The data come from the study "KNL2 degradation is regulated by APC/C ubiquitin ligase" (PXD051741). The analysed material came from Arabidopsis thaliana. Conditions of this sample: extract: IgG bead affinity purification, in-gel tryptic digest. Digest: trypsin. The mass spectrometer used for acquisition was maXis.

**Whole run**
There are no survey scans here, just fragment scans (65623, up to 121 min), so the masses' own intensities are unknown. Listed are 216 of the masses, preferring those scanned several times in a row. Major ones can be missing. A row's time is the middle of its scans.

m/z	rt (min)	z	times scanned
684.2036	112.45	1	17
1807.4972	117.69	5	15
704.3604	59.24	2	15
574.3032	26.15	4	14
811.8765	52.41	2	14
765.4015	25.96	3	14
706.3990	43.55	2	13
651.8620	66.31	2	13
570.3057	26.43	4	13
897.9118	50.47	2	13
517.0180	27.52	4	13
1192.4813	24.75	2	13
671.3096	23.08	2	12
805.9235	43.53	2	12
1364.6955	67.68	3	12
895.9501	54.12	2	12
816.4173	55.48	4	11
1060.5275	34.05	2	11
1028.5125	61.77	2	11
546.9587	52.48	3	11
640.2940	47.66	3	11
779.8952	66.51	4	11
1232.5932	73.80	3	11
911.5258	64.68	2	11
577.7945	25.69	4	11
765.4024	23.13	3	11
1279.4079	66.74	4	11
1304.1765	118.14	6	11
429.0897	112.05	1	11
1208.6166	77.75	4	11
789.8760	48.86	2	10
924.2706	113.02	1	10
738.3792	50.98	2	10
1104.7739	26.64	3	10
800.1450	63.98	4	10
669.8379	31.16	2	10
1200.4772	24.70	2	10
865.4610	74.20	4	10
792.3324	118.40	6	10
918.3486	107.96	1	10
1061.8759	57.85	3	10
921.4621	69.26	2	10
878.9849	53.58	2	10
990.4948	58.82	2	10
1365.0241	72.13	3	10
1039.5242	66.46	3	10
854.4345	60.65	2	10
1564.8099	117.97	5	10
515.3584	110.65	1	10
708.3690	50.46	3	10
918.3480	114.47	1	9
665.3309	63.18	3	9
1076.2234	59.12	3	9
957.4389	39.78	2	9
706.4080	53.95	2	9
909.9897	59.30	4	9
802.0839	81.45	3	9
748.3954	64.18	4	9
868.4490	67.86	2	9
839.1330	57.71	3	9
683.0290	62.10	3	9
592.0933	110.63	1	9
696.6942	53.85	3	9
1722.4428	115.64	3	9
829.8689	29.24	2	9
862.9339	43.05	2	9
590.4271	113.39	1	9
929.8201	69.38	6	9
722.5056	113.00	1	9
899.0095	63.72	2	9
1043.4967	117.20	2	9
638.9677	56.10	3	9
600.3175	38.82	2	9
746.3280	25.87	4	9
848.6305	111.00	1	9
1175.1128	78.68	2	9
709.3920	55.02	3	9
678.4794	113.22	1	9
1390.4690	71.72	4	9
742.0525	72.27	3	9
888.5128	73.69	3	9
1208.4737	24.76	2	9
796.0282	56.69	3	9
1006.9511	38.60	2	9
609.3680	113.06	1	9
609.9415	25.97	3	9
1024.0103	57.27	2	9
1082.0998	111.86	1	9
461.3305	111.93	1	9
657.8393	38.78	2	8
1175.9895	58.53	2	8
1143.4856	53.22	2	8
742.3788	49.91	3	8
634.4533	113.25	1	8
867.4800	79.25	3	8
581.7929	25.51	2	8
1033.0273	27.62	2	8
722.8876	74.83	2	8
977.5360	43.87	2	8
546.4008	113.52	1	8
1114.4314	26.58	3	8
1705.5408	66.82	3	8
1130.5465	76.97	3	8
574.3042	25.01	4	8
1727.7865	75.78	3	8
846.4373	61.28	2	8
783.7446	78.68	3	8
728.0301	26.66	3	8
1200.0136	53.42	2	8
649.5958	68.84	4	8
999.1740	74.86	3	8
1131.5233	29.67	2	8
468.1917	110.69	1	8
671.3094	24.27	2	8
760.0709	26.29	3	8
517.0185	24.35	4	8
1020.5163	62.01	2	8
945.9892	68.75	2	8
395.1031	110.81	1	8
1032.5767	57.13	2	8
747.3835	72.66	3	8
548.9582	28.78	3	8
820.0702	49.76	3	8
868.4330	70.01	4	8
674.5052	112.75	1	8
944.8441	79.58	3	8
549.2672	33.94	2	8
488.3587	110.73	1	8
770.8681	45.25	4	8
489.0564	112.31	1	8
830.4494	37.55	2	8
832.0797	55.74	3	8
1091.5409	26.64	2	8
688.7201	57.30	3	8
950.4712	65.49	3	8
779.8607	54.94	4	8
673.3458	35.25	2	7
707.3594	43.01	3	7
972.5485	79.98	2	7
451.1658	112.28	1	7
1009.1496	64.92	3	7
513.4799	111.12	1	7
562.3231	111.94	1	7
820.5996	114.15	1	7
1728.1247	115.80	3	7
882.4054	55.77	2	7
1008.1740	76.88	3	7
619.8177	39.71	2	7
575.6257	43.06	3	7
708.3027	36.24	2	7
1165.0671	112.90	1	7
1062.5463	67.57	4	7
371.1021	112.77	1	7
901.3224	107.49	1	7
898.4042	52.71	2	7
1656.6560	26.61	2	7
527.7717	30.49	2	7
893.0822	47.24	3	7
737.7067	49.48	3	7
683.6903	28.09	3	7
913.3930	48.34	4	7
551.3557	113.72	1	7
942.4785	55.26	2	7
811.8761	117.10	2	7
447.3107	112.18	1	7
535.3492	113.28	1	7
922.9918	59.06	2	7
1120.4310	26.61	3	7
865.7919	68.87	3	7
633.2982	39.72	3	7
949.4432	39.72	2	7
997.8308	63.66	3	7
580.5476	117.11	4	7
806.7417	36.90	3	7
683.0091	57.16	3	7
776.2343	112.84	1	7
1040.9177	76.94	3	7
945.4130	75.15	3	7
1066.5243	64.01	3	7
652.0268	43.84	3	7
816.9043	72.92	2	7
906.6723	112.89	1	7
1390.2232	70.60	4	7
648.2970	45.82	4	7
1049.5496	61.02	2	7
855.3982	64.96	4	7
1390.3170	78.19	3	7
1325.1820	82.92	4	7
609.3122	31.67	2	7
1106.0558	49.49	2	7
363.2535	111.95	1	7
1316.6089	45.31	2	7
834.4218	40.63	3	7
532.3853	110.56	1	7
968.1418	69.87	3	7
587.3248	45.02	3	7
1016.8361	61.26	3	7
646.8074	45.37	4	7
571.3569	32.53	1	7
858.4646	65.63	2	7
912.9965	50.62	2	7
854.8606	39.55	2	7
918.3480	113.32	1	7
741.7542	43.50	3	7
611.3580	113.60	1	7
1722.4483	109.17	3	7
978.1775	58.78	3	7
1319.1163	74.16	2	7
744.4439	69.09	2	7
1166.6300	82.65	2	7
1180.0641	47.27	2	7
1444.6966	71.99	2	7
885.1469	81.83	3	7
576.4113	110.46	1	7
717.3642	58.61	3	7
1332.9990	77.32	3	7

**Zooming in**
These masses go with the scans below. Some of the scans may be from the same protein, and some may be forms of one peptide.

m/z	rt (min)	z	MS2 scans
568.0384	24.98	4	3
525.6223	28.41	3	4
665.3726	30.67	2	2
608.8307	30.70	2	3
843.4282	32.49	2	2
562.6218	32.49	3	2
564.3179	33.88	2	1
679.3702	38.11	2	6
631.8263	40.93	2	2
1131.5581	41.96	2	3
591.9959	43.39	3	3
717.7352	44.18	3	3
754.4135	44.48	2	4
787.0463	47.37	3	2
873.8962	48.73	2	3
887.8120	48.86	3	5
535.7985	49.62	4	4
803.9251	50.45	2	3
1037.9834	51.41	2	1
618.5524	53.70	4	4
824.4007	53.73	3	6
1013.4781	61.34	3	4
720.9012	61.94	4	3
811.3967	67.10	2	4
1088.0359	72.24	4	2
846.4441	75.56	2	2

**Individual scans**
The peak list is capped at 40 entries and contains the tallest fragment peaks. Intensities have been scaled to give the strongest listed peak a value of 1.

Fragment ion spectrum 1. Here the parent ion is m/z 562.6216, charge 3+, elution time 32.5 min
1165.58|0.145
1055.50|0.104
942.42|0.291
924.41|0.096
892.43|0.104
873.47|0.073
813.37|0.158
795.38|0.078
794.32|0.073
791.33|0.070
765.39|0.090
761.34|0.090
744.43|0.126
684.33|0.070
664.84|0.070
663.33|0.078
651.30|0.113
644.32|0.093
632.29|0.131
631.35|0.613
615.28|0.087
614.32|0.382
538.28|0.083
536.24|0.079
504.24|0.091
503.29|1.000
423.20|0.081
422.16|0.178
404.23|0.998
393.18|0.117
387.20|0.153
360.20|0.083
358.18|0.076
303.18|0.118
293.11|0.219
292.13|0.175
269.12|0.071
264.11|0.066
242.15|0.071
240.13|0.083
Hits:
1. YQTKYEELQVTAGR, almost certain
Matched peaks:
242.15	internal-LQ
292.13	b2
293.11	internal-YE
303.18	y3
387.20	y4-NH3
393.18	b3
404.23	y4
422.16	internal-YEE
503.29	y5
504.24	b4-NH3
614.32	y6-NH3
631.35	y6
684.33	b5
744.43	y7
795.38	b6-H2O
813.37	b6
873.47	y8
924.41	b7-H2O
942.42	b7
1055.50	b8
1165.58	y10

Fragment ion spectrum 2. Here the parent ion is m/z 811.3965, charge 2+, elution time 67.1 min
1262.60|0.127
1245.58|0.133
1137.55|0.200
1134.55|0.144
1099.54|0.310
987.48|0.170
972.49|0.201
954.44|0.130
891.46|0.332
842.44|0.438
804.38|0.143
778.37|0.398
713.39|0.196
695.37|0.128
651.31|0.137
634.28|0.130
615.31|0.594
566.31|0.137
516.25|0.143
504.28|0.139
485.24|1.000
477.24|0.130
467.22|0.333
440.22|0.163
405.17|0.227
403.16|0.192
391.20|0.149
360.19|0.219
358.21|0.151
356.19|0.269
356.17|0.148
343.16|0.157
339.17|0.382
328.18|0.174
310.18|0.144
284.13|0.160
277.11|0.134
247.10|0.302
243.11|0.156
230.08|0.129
Hits:
1. QNLEPLFEQYINN, almost certain
Matched peaks:
230.08	y2-NH3
243.11	b2
247.10	y2
339.17	b3-NH3
343.16	y3-NH3
356.19	b3
360.19	y3
405.17	internal-FEQ
467.22	b4-H2O
485.24	b4
615.31	internal-PLFEQ
634.28	y5-NH3
651.31	y5
695.37	b6
778.37	internal-PLFEQY
842.44	b7
954.44	b8-NH3
1099.54	b9
1137.55	y9
1245.58	b10-NH3
1262.60	b10

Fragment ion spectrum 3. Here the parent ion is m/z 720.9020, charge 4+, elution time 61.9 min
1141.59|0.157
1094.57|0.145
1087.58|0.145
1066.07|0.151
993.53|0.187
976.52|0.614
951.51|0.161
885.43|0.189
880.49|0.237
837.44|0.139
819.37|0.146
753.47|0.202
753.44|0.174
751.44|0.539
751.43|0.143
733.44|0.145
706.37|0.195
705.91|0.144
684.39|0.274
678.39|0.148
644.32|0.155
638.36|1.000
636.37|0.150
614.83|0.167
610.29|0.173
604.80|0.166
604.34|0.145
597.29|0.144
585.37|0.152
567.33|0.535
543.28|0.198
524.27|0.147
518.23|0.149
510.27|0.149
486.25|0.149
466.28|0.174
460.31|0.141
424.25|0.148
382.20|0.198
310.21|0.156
Hits:
1. LLKEYQELMNVKLALDVEIATYRK, highly likely
Matched peaks:
466.28	y3
567.33	y4
604.34	y10++
638.36	y5
733.44	y6-H2O
751.44	y6
880.49	y7
951.51	b16++
1094.57	y9

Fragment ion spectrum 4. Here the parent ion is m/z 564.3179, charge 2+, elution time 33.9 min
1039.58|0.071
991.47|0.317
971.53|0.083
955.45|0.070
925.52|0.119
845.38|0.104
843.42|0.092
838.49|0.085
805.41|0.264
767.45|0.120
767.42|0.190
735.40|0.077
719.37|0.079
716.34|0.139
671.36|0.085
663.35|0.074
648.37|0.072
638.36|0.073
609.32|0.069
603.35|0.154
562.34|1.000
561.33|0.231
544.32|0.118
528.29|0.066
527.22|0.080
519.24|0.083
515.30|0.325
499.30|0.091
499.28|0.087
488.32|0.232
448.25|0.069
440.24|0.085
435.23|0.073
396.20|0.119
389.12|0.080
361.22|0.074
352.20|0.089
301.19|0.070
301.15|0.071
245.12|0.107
Hits:
1. ANSARLPGVSR, about even
Matched peaks:
245.12	a3
361.22	y3
515.30	y5
767.42	b8
767.45	y7-NH3
838.49	y8-NH3
925.52	y9-NH3
1039.58	y10-NH3

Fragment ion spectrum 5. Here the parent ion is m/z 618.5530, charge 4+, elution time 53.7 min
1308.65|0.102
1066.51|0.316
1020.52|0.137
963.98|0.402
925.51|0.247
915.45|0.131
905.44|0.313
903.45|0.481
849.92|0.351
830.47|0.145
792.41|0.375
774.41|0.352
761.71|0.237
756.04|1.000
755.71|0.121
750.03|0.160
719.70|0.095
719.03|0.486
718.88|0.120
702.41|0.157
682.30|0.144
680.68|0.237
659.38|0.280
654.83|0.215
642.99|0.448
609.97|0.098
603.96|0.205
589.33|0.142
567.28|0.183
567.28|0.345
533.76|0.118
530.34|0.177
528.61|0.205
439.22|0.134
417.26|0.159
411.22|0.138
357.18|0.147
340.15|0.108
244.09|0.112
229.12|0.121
Hits:
1. GMQDLVEDFKNKYEDEINKR, almost certain
Matched peaks:
229.12	internal-DL
244.09	internal-QD
357.18	internal-QDL
417.26	y3
528.61	y12+++
530.34	y4
533.76	y8++
609.97	y14+++
642.99	y15+++
654.83	y10++
659.38	y5
680.68	y16+++
718.88	y11++
719.03	y17+++
761.71	y18+++
774.41	y6
792.41	y12++
849.92	y13++
903.45	y7
905.44	y14-H2O++
963.98	y15++
1020.52	y16++
1066.51	y8
1308.65	y10

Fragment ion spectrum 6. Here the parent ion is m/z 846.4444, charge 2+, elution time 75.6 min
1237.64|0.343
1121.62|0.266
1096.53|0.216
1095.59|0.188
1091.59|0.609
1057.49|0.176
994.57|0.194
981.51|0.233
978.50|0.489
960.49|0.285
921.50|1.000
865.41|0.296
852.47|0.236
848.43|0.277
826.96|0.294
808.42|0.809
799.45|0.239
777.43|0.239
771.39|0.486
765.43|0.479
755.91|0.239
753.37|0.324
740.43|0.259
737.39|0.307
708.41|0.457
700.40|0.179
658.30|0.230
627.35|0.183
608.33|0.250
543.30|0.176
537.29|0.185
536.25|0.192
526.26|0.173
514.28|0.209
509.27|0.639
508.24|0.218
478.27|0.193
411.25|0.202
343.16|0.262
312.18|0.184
Hits:
1. NLDLDSIIAEVKAQY, almost certain
Matched peaks:
343.16	b3
509.27	y4
608.33	y5
658.30	b6
737.39	y6
753.37	b7-H2O
755.91	b14++
771.39	b7
808.42	y7
921.50	y8
1121.62	y10

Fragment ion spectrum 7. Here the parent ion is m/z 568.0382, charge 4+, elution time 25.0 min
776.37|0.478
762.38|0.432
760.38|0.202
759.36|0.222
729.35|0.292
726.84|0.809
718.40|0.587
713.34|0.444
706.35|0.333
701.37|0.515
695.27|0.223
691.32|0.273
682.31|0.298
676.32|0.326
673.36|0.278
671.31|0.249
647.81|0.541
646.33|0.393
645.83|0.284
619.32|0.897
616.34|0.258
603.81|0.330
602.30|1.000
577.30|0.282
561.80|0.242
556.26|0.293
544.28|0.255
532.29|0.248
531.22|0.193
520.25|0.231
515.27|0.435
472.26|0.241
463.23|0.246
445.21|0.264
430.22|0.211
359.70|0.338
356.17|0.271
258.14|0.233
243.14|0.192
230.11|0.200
Hits:
1. GRGGGGGGFRGFSSGSAVVSGGSRR, highly likely
Matched peaks:
258.14	internal-SAV
359.70	y7++
430.22	b10++
515.27	y5-NH3
532.29	y5
556.26	b8
602.30	y6-NH3
603.81	y13++
619.32	y6
647.81	b15++
682.31	b16-H2O++
691.32	b16++
701.37	y7-NH3
718.40	y7
726.84	b17++
776.37	b18++

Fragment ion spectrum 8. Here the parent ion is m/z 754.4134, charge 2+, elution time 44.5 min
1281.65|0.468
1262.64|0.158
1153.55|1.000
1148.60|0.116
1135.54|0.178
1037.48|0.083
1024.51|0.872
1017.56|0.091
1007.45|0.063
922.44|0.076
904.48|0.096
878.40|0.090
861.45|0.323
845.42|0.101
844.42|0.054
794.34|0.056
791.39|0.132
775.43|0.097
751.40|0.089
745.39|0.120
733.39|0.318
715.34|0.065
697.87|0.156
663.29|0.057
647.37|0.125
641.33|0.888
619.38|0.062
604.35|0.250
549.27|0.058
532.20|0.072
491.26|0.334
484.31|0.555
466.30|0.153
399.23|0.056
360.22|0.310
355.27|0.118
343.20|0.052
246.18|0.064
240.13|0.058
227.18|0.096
Hits:
1. LLKEYQELMNVK, almost certain
Matched peaks:
227.18	b2
246.18	y2
343.20	y3-NH3
355.27	b3
360.22	y3
466.30	b4-H2O
484.31	b4
491.26	y4
549.27	internal-KEYQ
604.35	y5
619.38	a5
641.33	y10++
647.37	b5
697.87	y11++
733.39	y6
745.39	precursor-H2O++
775.43	b6
844.42	y7-NH3
861.45	y7
904.48	b7
1017.56	b8
1024.51	y8
1135.54	y9-H2O
1148.60	b9
1153.55	y9
1262.64	b10
1281.65	y10

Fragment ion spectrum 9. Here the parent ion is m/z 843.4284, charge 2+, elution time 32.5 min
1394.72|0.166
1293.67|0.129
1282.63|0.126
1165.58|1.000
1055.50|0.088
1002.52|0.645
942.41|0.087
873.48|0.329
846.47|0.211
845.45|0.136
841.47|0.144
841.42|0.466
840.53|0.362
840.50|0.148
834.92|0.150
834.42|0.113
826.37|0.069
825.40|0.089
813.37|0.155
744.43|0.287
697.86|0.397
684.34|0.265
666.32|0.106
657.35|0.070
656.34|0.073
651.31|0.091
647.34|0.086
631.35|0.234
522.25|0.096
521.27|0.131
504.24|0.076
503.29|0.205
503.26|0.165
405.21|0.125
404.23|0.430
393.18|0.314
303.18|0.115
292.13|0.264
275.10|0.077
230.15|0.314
Same neutral mass as scan 1, at another charge and at about the same time. Recurring here: scan 1's b8, y3, y4, y5, y6, y7, y8 and y10.
Hits:
1. YQTKYEELQVTAGR, almost certain
Matched peaks:
230.15	internal-TK
275.10	b2-NH3
292.13	b2
303.18	y3
393.18	b3
404.23	y4
503.26	b4-H2O
503.29	y5
504.24	b4-NH3
521.27	b4
522.25	internal-TKYE
631.35	y6
647.34	y11++
656.34	a5
666.32	b5-H2O
684.34	b5
697.86	y12++
744.43	y7
813.37	b6
834.42	precursor-H2O++
834.92	precursor-NH3++
873.48	y8
942.41	b7
1002.52	y9
1055.50	b8
1165.58	y10
1282.63	b10
1293.67	y11
1394.72	y12

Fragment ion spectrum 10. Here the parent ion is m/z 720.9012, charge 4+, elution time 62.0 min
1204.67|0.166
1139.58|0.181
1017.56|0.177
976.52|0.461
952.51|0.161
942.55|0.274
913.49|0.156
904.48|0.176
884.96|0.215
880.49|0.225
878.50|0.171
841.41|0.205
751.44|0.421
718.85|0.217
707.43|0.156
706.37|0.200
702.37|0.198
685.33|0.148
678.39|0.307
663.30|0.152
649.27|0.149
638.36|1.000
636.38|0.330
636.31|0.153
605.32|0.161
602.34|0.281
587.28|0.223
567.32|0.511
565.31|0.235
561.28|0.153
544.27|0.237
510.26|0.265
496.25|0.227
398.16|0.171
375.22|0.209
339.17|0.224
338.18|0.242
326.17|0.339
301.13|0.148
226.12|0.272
The same precursor as scan 3 and at about the same time. Shared peaks include scan 3's y4, y5, y6 and y7.
Hits:
1. LLKEYQELMNVKLALDVEIATYRK, highly likely
Matched peaks:
567.32	y4
638.36	y5
751.44	y6
880.49	y7
904.48	b7
1017.56	b8

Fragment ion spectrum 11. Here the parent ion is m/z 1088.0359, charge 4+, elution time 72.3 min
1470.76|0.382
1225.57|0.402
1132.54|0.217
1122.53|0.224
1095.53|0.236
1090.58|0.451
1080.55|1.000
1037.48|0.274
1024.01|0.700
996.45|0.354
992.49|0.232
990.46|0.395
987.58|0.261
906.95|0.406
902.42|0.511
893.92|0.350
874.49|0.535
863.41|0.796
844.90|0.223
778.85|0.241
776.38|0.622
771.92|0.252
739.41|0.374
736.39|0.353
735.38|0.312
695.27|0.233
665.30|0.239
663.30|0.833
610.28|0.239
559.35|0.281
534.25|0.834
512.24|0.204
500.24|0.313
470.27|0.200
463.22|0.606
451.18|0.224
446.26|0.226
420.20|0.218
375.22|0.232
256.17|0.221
Hits:
1. ALYDAELSQMQTHISDTSVVLSMDNNRNLDLDSIIAEVK, highly likely
Matched peaks:
375.22	y3
446.26	y4
463.22	b4
534.25	b5
559.35	y5
663.30	b6
776.38	b7
844.90	b15++
863.41	b8
874.49	y8
893.92	b16-NH3++
902.42	b16++
987.58	y9
996.45	b18++
1024.01	y18++
1037.48	b19-NH3++
1080.55	y19++
1095.53	b20++
1122.53	b10

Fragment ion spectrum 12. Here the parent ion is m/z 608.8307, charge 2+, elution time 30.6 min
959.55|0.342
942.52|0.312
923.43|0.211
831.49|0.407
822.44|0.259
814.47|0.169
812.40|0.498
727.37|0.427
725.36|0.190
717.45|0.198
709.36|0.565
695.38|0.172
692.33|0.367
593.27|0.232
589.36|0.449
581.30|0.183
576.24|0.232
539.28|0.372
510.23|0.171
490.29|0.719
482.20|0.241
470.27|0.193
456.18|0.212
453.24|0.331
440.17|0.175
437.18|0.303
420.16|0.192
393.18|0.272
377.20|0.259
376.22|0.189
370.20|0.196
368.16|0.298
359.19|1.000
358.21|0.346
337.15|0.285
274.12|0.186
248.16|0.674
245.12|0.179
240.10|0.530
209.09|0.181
Hits:
1. EQQNKVLETK, almost certain
Matched peaks:
240.10	b2-H2O
248.16	y2
359.19	y3-H2O
368.16	b3-H2O
377.20	y3
470.27	internal-QNKV
482.20	b4-H2O
490.29	y4
589.36	y5
709.36	b6-H2O
717.45	y6
727.37	b6
814.47	y7-NH3
822.44	b7-H2O
831.49	y7
942.52	y8-NH3
959.55	y8

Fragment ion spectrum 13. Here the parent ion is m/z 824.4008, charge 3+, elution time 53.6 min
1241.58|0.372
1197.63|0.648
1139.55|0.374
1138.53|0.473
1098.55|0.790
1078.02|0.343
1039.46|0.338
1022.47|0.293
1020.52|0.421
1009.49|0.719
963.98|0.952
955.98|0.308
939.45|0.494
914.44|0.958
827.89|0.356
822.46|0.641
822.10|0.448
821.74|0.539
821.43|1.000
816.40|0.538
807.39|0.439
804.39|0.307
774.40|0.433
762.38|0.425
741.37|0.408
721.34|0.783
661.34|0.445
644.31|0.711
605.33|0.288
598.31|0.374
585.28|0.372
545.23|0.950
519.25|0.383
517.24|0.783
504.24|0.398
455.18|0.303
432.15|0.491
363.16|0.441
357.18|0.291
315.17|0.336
Same neutral mass as scan 5, in a different charge state and at about the same time. Shared peaks include scan 5's y6, y15++ and y16++.
Hits:
1. GMQDLVEDFKNKYEDEINKR, highly likely
Matched peaks:
357.18	internal-QDL
432.15	b4
517.24	a5
545.23	b5
644.31	b6
774.40	y6
914.44	y14++
963.98	y15++
1020.52	y16++
1078.02	y17++

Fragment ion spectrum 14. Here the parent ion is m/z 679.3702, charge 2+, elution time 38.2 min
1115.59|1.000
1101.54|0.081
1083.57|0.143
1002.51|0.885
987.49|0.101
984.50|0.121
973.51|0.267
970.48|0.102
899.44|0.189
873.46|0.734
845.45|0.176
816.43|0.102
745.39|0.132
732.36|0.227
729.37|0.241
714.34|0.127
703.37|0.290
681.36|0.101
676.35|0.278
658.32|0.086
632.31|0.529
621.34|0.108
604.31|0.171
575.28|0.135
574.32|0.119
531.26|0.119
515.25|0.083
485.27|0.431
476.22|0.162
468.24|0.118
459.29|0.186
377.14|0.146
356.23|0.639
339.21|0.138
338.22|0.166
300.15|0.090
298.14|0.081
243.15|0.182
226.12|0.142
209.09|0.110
Hits:
1. NKLEGLEDALQK, almost certain
Matched peaks:
226.12	b2-NH3
243.15	b2
300.15	internal-LEG
338.22	b3-H2O
339.21	b3-NH3
356.23	b3
459.29	y4
468.24	b4-NH3
485.27	b4
574.32	y5
703.37	y6
816.43	y7
873.46	y8
899.44	b8
970.48	b9
984.50	y9-H2O
1002.51	y9
1083.57	b10
1115.59	y10

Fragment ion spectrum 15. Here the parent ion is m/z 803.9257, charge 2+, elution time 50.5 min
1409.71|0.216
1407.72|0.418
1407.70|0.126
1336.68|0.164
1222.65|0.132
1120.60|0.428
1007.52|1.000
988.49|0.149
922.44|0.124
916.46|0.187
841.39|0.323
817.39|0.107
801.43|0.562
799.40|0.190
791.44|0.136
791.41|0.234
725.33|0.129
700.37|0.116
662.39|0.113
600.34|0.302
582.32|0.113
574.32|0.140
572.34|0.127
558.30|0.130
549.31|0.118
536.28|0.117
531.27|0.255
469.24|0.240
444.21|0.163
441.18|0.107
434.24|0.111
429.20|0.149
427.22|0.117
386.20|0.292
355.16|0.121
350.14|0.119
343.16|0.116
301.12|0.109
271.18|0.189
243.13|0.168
Hits:
1. AKADTLTDEINFLR, almost certain
Matched peaks:
271.18	b3
386.20	b4
469.24	b5-H2O
549.31	y4
572.34	a6
582.32	b6-H2O
600.34	b6
662.39	y5
791.44	y6
799.40	b8-NH3
1007.52	y8
1120.60	y9
1336.68	y11
1407.72	y12

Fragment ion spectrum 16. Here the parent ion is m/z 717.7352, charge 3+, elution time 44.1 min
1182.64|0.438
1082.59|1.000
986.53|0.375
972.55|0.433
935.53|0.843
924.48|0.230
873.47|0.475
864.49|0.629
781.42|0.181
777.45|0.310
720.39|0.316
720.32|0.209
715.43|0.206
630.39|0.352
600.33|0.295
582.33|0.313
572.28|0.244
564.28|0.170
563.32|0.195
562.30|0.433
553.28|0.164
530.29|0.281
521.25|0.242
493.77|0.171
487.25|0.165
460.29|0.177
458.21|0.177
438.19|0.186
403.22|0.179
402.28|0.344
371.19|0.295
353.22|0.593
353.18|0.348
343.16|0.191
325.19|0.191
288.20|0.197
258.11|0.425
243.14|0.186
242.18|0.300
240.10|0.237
Hits:
1. EQIKTLNNKFASFIDKVR, almost certain
Matched peaks:
240.10	b2-H2O
242.18	internal-IK
258.11	b2
353.18	b3-H2O
371.19	b3
402.28	y3
582.33	b5-H2O
600.33	b5
630.39	y5
777.45	y6
864.49	y7
924.48	b8-NH3
935.53	y8
1082.59	y9

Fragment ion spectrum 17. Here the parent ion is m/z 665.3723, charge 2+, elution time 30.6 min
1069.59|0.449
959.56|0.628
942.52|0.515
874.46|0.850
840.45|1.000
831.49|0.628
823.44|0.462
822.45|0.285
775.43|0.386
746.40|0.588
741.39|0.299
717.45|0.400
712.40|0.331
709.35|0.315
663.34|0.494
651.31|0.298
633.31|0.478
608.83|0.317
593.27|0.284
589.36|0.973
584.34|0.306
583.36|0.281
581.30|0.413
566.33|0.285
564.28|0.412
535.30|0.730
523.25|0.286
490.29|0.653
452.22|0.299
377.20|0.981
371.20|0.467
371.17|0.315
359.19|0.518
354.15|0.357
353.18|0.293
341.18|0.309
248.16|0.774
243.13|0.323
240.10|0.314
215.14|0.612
Against scan 12, this peptide measures about 113.08 Da heavier. Recurring here: scan 12's y2, y3, y4, y5, y6, y7 and y8. Shifted by that mass: scan 12's b6 to 840.45 (b7 here).
Hits:
1. LEQQNKVLETK, almost certain
Matched peaks:
215.14	a2
243.13	b2
248.16	y2
353.18	b3-H2O
359.19	y3-H2O
371.17	internal-QQN
371.20	b3
377.20	y3
490.29	y4
535.30	y9-H2O++
589.36	y5
608.83	y10++
717.45	y6
741.39	b6
822.45	b7-H2O
823.44	b7-NH3
831.49	y7
840.45	b7
942.52	y8-NH3
959.56	y8
1069.59	y9-H2O

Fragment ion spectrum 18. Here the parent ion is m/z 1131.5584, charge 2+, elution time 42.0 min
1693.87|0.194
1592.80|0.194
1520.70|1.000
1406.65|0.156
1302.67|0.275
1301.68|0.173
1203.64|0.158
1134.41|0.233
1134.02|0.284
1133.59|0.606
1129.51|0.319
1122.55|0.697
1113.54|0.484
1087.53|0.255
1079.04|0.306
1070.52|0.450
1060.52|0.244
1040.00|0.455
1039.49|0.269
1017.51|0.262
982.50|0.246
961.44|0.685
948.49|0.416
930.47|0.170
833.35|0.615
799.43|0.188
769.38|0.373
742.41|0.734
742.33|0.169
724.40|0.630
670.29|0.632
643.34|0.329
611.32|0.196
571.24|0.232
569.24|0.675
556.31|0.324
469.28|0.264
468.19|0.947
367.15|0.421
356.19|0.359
Hits:
1. AIGGGLSSVGGGSSTIKYTTTSSSS, almost certain
Matched peaks:
356.19	b5
367.15	y4
468.19	y5
469.28	b6
556.31	b7
569.24	y6
643.34	b8
670.29	y7
724.40	b9-H2O
742.41	b9
799.43	b10
833.35	y8
948.49	b21++
961.44	y9
982.50	y21++
1039.49	y23++
1040.00	y23++ 13C
1070.52	b24-NH3++
1079.04	b24++
1087.53	b14
1122.55	precursor-H2O++
1301.68	b16
1302.67	b16 13C
1406.65	y14
1520.70	y16
1592.80	b18
1693.87	b19

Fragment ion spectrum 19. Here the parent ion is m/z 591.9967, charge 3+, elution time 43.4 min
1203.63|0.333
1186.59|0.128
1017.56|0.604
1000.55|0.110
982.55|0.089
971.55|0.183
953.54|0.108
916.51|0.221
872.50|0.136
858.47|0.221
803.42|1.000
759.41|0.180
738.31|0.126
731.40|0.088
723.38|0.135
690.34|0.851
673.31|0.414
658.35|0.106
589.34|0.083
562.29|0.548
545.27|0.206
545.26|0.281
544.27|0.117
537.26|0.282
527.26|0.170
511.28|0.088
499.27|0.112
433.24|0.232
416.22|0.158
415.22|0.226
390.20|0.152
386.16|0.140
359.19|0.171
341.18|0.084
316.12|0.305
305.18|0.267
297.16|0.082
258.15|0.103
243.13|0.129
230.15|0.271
Hits:
1. VLETKWTLLQEQGTK, almost certain
Matched peaks:
230.15	y2-H2O
243.13	internal-LE
305.18	y3
341.18	internal-ETK-H2O
359.19	internal-ETK
415.22	y4-H2O
416.22	y4-NH3
433.24	y4
544.27	y5-H2O
545.26	y5-NH3
545.27	internal-ETKW
562.29	y5
673.31	y6-NH3
690.34	y6
803.42	y7
858.47	b7
916.51	y8
953.54	b8-H2O
971.55	b8
1017.56	y9
1203.63	y10

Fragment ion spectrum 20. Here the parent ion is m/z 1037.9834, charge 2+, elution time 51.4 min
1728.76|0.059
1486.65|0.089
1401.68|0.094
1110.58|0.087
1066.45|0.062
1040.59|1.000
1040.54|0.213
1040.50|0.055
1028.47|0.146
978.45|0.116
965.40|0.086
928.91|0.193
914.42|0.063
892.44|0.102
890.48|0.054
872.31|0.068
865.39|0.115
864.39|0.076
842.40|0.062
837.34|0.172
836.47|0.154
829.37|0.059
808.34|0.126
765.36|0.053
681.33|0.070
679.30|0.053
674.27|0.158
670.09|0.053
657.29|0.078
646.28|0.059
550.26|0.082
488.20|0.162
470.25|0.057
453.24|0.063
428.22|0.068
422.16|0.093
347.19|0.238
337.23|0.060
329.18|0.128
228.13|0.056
Hits:
1. AEAESWYQTKYEELQVT, almost certain
Matched peaks:
329.18	y3-H2O
347.19	y3
488.20	b5
646.28	a6
674.27	b6
679.30	b11++
808.34	b13++
837.34	b7
864.39	y7-NH3
928.91	b15++
965.40	b8
978.45	b16++
1066.45	b9
1110.58	y9
1401.68	y11
1486.65	b12
1728.76	b14

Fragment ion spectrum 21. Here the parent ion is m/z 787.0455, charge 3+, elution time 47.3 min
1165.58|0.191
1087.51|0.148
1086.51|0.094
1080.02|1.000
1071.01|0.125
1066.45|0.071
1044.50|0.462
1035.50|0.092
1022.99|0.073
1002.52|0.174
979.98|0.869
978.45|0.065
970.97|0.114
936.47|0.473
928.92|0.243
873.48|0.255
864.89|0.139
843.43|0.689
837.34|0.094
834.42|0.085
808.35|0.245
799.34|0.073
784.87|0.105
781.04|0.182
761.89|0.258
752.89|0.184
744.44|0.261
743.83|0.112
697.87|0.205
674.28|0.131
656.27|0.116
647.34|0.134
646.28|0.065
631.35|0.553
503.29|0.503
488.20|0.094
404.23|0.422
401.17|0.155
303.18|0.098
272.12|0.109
Against scan 20, the neutral mass is about 284.16 Da heavier. The peaks in common include scan 20's b5, b6, b7, b9, b13++, b15++ and b16++. Shifted by that mass: that scan's y3 to 631.35 (y6 here).
Hits:
1. AEAESWYQTKYEELQVTAGR, almost certain
Matched peaks:
272.12	b3
303.18	y3
401.17	b4
404.23	y4
488.20	b5
503.29	y5
631.35	y6
646.28	a6
647.34	y11++
656.27	b6-H2O
674.28	b6
697.87	y12++
743.83	b12++
744.44	y7
752.89	y13-H2O++
761.89	y13++
781.04	precursor-H2O+++
799.34	b13-H2O++
808.35	b13++
834.42	y14-H2O++
837.34	b7
843.43	y14++
864.89	b14++
873.48	y8
928.92	b15++
936.47	y15++
970.97	y16-H2O++
978.45	b16++
979.98	y16++
1002.52	y9
1035.50	y17-H2O++
1044.50	y17++
1066.45	b9
1071.01	y18-H2O++
1080.02	y18++
1165.58	y10

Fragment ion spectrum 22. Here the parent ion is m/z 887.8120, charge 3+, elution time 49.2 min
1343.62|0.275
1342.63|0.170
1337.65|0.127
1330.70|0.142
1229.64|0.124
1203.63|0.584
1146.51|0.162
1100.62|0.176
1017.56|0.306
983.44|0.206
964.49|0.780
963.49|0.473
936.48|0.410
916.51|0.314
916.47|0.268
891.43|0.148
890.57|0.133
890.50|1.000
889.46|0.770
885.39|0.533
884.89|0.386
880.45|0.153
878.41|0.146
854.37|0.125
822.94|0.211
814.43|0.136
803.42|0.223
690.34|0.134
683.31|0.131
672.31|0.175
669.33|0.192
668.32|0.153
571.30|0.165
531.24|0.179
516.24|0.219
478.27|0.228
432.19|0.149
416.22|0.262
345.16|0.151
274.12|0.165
Relative to scan 19, this peptide measures about 887.45 Da heavier. Shared peaks include scan 19's y6, y7, y8, y9 and y10.
Hits:
1. FLEQQNKVLETKWTLLQEQGTK, highly likely
Matched peaks:
416.22	y4-NH3
690.34	y6
803.42	y7
814.43	b13-NH3++
822.94	b13++
916.51	y8
1017.56	y9
1100.62	b9
1203.63	y10
1229.64	b10
1330.70	b11

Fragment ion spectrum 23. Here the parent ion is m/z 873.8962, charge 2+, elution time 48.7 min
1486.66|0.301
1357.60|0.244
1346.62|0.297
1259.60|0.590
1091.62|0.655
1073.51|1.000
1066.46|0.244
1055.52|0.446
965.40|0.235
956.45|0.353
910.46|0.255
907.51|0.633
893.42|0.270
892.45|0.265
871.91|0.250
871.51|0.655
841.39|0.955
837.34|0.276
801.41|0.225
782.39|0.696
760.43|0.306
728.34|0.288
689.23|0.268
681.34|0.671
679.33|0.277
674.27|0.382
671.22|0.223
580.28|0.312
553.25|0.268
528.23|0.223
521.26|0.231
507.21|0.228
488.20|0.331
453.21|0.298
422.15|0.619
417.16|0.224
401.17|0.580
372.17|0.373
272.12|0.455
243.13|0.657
Relative to scan 20, this peptide measures about 328.17 Da lighter. Recurring here: that scan's b5, b6, b7, b8, b9 and b12. Shifted by that mass: that scan's y9 to 782.39 (y6 here), y11 to 1073.51 (y8 here).
Hits:
1. AEAESWYQTKYEEL, almost certain
Matched peaks:
243.13	y2-H2O
272.12	b3
372.17	y3-H2O
401.17	b4
417.16	internal-EAES
422.15	internal-YEE
488.20	b5
553.25	y4
674.27	b6
681.34	y5
782.39	y6
837.34	b7
892.45	y7-H2O
893.42	y7-NH3
910.46	y7
965.40	b8
1055.52	y8-H2O
1066.46	b9
1073.51	y8
1259.60	y9
1346.62	y10
1357.60	b11
1486.66	b12

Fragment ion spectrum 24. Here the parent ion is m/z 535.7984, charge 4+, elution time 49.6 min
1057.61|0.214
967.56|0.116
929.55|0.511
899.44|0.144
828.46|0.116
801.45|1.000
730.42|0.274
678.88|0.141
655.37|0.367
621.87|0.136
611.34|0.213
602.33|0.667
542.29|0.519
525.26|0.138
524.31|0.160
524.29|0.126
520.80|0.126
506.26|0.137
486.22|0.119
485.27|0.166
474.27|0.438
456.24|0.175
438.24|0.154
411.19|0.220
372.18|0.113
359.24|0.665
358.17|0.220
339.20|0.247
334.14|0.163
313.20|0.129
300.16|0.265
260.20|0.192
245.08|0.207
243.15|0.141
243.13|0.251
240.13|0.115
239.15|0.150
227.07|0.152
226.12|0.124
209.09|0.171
Against scan 14, the neutral mass is about 782.44 Da heavier. Shared peaks include scan 14's b2, b4 and b8.
Hits:
1. NKLEGLEDALQKAKQDLAR, almost certain
Matched peaks:
226.12	b2-NH3
227.07	internal-ED-H2O
243.13	internal-LE
243.15	b2
245.08	internal-ED
300.16	internal-LEG
339.20	b3-NH3
359.24	y3
474.27	y4
485.27	b4
520.80	y9-NH3++
524.29	b5-H2O
525.26	b5-NH3
542.29	b5
602.33	y5
655.37	b6
678.88	y12++
730.42	y6
801.45	y7
828.46	y15++
899.44	b8
929.55	y8
1057.61	y9

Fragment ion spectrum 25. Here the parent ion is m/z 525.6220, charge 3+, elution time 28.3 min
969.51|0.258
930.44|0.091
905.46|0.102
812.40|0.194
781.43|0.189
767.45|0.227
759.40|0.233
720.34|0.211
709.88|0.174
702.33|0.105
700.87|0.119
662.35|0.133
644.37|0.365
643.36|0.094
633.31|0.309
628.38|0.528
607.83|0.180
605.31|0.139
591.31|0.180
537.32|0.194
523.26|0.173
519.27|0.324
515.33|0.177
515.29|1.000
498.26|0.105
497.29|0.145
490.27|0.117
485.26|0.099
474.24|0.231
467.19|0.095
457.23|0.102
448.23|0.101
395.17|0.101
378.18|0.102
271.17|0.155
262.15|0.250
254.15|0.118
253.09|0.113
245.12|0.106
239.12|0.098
Hits:
1. RGFSANSARLPGVSR, almost certain
Matched peaks:
245.12	y2-NH3
262.15	y2
448.23	b4
474.24	b9++
497.29	y5-H2O
498.26	y5-NH3
515.29	y5
519.27	b5
605.31	a6
607.83	b12++
628.38	y6
633.31	b6
700.87	b14++
702.33	b7-H2O
709.88	y14++
720.34	b7
767.45	y7-NH3
930.44	b9-NH3

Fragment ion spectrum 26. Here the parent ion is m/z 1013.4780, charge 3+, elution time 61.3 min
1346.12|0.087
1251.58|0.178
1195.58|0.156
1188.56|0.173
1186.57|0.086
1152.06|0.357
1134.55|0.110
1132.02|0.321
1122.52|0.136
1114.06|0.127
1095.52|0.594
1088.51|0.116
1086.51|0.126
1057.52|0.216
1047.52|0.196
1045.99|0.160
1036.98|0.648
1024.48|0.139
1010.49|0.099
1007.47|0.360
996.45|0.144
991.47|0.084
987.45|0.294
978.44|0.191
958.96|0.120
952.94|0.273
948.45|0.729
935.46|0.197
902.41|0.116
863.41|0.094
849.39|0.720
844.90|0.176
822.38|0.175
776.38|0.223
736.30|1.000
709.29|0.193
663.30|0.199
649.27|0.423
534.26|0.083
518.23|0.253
Against scan 11, the neutral mass is about 1310.70 Da lighter. The peaks in common include that scan's b5, b6, b7, b8, b15++, b16++, b18++ and b20++.
Hits:
1. ALYDAELSQMQTHISDTSVVLSMDNNR, almost certain
Matched peaks:
518.23	y4
534.26	b5
649.27	y5
663.30	b6
736.30	y6
776.38	b7
844.90	b15++
849.39	y7
863.41	b8
902.41	b16++
948.45	y8
952.94	b17++
958.96	y17++
987.45	b18-H2O++
991.47	b9
996.45	b18++
1007.47	precursor-H2O+++
1024.48	y18++
1036.98	b19-H2O++
1045.99	b19++
1047.52	y9
1086.51	b20-H2O++
1088.51	y19++
1095.52	b20++
1132.02	y20++
1134.55	y10
1152.06	b21++
1186.57	b22-H2O++
1188.56	y21++
1195.58	b22++
1346.12	y24++

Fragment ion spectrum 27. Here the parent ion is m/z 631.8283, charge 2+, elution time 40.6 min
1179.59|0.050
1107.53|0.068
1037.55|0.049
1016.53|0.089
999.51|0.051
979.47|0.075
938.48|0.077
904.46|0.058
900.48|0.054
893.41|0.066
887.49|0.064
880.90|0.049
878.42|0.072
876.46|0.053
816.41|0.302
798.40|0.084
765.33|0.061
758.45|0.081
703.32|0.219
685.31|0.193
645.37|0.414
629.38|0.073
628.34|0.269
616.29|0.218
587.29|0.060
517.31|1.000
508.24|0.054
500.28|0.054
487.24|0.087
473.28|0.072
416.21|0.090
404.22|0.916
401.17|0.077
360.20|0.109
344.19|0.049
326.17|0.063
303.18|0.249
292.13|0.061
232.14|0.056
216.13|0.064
Hits:
1. GFSANSARLPGVS, about even
Matched peaks:
292.13	b3
900.48	y9
904.46	b9

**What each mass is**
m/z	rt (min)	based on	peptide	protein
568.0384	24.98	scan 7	GRGGGGGGFRGFSSGSAVVSGGSRR	KRT2 of Homo sapiens (or a close relative), a contaminant
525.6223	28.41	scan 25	RGFSANSARLPGVSR	KRT6A of Homo sapiens (or a close relative), a contaminant
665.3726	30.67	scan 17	LEQQNKVLETK	KRT6A of Homo sapiens (or a close relative), a contaminant
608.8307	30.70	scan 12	EQQNKVLETK	KRT6A of Homo sapiens (or a close relative), a contaminant
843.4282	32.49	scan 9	YQTKYEELQVTAGR	KRT6A of Homo sapiens (or a close relative), a contaminant
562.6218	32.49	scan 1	YQTKYEELQVTAGR	KRT6A of Homo sapiens (or a close relative), a contaminant
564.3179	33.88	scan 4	ANSARLPGVSR (uncertain)	KRT6A of Homo sapiens (or a close relative), a contaminant, if the peptide is right
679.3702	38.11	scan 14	NKLEGLEDALQK	KRT6A of Homo sapiens (or a close relative), a contaminant
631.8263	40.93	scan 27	GFSANSARLPGVS (uncertain)	KRT6A of Homo sapiens (or a close relative), a contaminant, if the peptide is right
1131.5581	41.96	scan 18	AIGGGLSSVGGGSSTIKYTTTSSSS	KRT6A of Homo sapiens (or a close relative), a contaminant
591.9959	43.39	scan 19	VLETKWTLLQEQGTK	KRT6A of Homo sapiens (or a close relative), a contaminant
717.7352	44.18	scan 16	EQIKTLNNKFASFIDKVR	KRT6A of Homo sapiens (or a close relative), a contaminant
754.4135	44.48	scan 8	LLKEYQELMNVK	KRT6A of Homo sapiens (or a close relative), a contaminant
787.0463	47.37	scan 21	AEAESWYQTKYEELQVTAGR	KRT6A of Homo sapiens (or a close relative), a contaminant
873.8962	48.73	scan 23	AEAESWYQTKYEEL	KRT6A of Homo sapiens (or a close relative), a contaminant
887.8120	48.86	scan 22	FLEQQNKVLETKWTLLQEQGTK	KRT6A of Homo sapiens (or a close relative), a contaminant
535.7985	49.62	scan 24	NKLEGLEDALQKAKQDLAR	KRT6A of Homo sapiens (or a close relative), a contaminant
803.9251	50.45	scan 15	AKADTLTDEINFLR	KRT6A of Homo sapiens (or a close relative), a contaminant
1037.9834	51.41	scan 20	AEAESWYQTKYEELQVT	KRT6A of Homo sapiens (or a close relative), a contaminant
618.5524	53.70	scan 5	GMQDLVEDFKNKYEDEINKR	KRT6A of Homo sapiens (or a close relative), a contaminant
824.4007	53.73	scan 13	GMQDLVEDFKNKYEDEINKR	KRT6A of Homo sapiens (or a close relative), a contaminant
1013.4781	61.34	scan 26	ALYDAELSQMQTHISDTSVVLSMDNNR	KRT6A of Homo sapiens (or a close relative), a contaminant
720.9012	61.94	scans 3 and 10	LLKEYQELMNVKLALDVEIATYRK	KRT6A of Homo sapiens (or a close relative), a contaminant
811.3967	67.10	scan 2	QNLEPLFEQYINN	KRT6A of Homo sapiens (or a close relative), a contaminant
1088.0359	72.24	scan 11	ALYDAELSQMQTHISDTSVVLSMDNNRNLDLDSIIAEVK	KRT6A of Homo sapiens (or a close relative), a contaminant
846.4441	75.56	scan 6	NLDLDSIIAEVKAQY	KRT6A of Homo sapiens (or a close relative), a contaminant

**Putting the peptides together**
- Scans 1, 2, 3, 5, 6, 8, 9, 10, 11, 12, 13, 14, 15, 16, 17, 18, 19, 20, 21, 22, 23, 24, 25 and 26: 21 peptides of Keratin, type II cytoskeletal 6A (KRT6A, P02538, Homo sapiens), a common contaminant. These scans cover residues 16-30, 165-204, 208-220, 241-260, 286-341, 350-369, 425-467 and 534-558 of its 564 residues. Scans 4 and 27 may belong here too.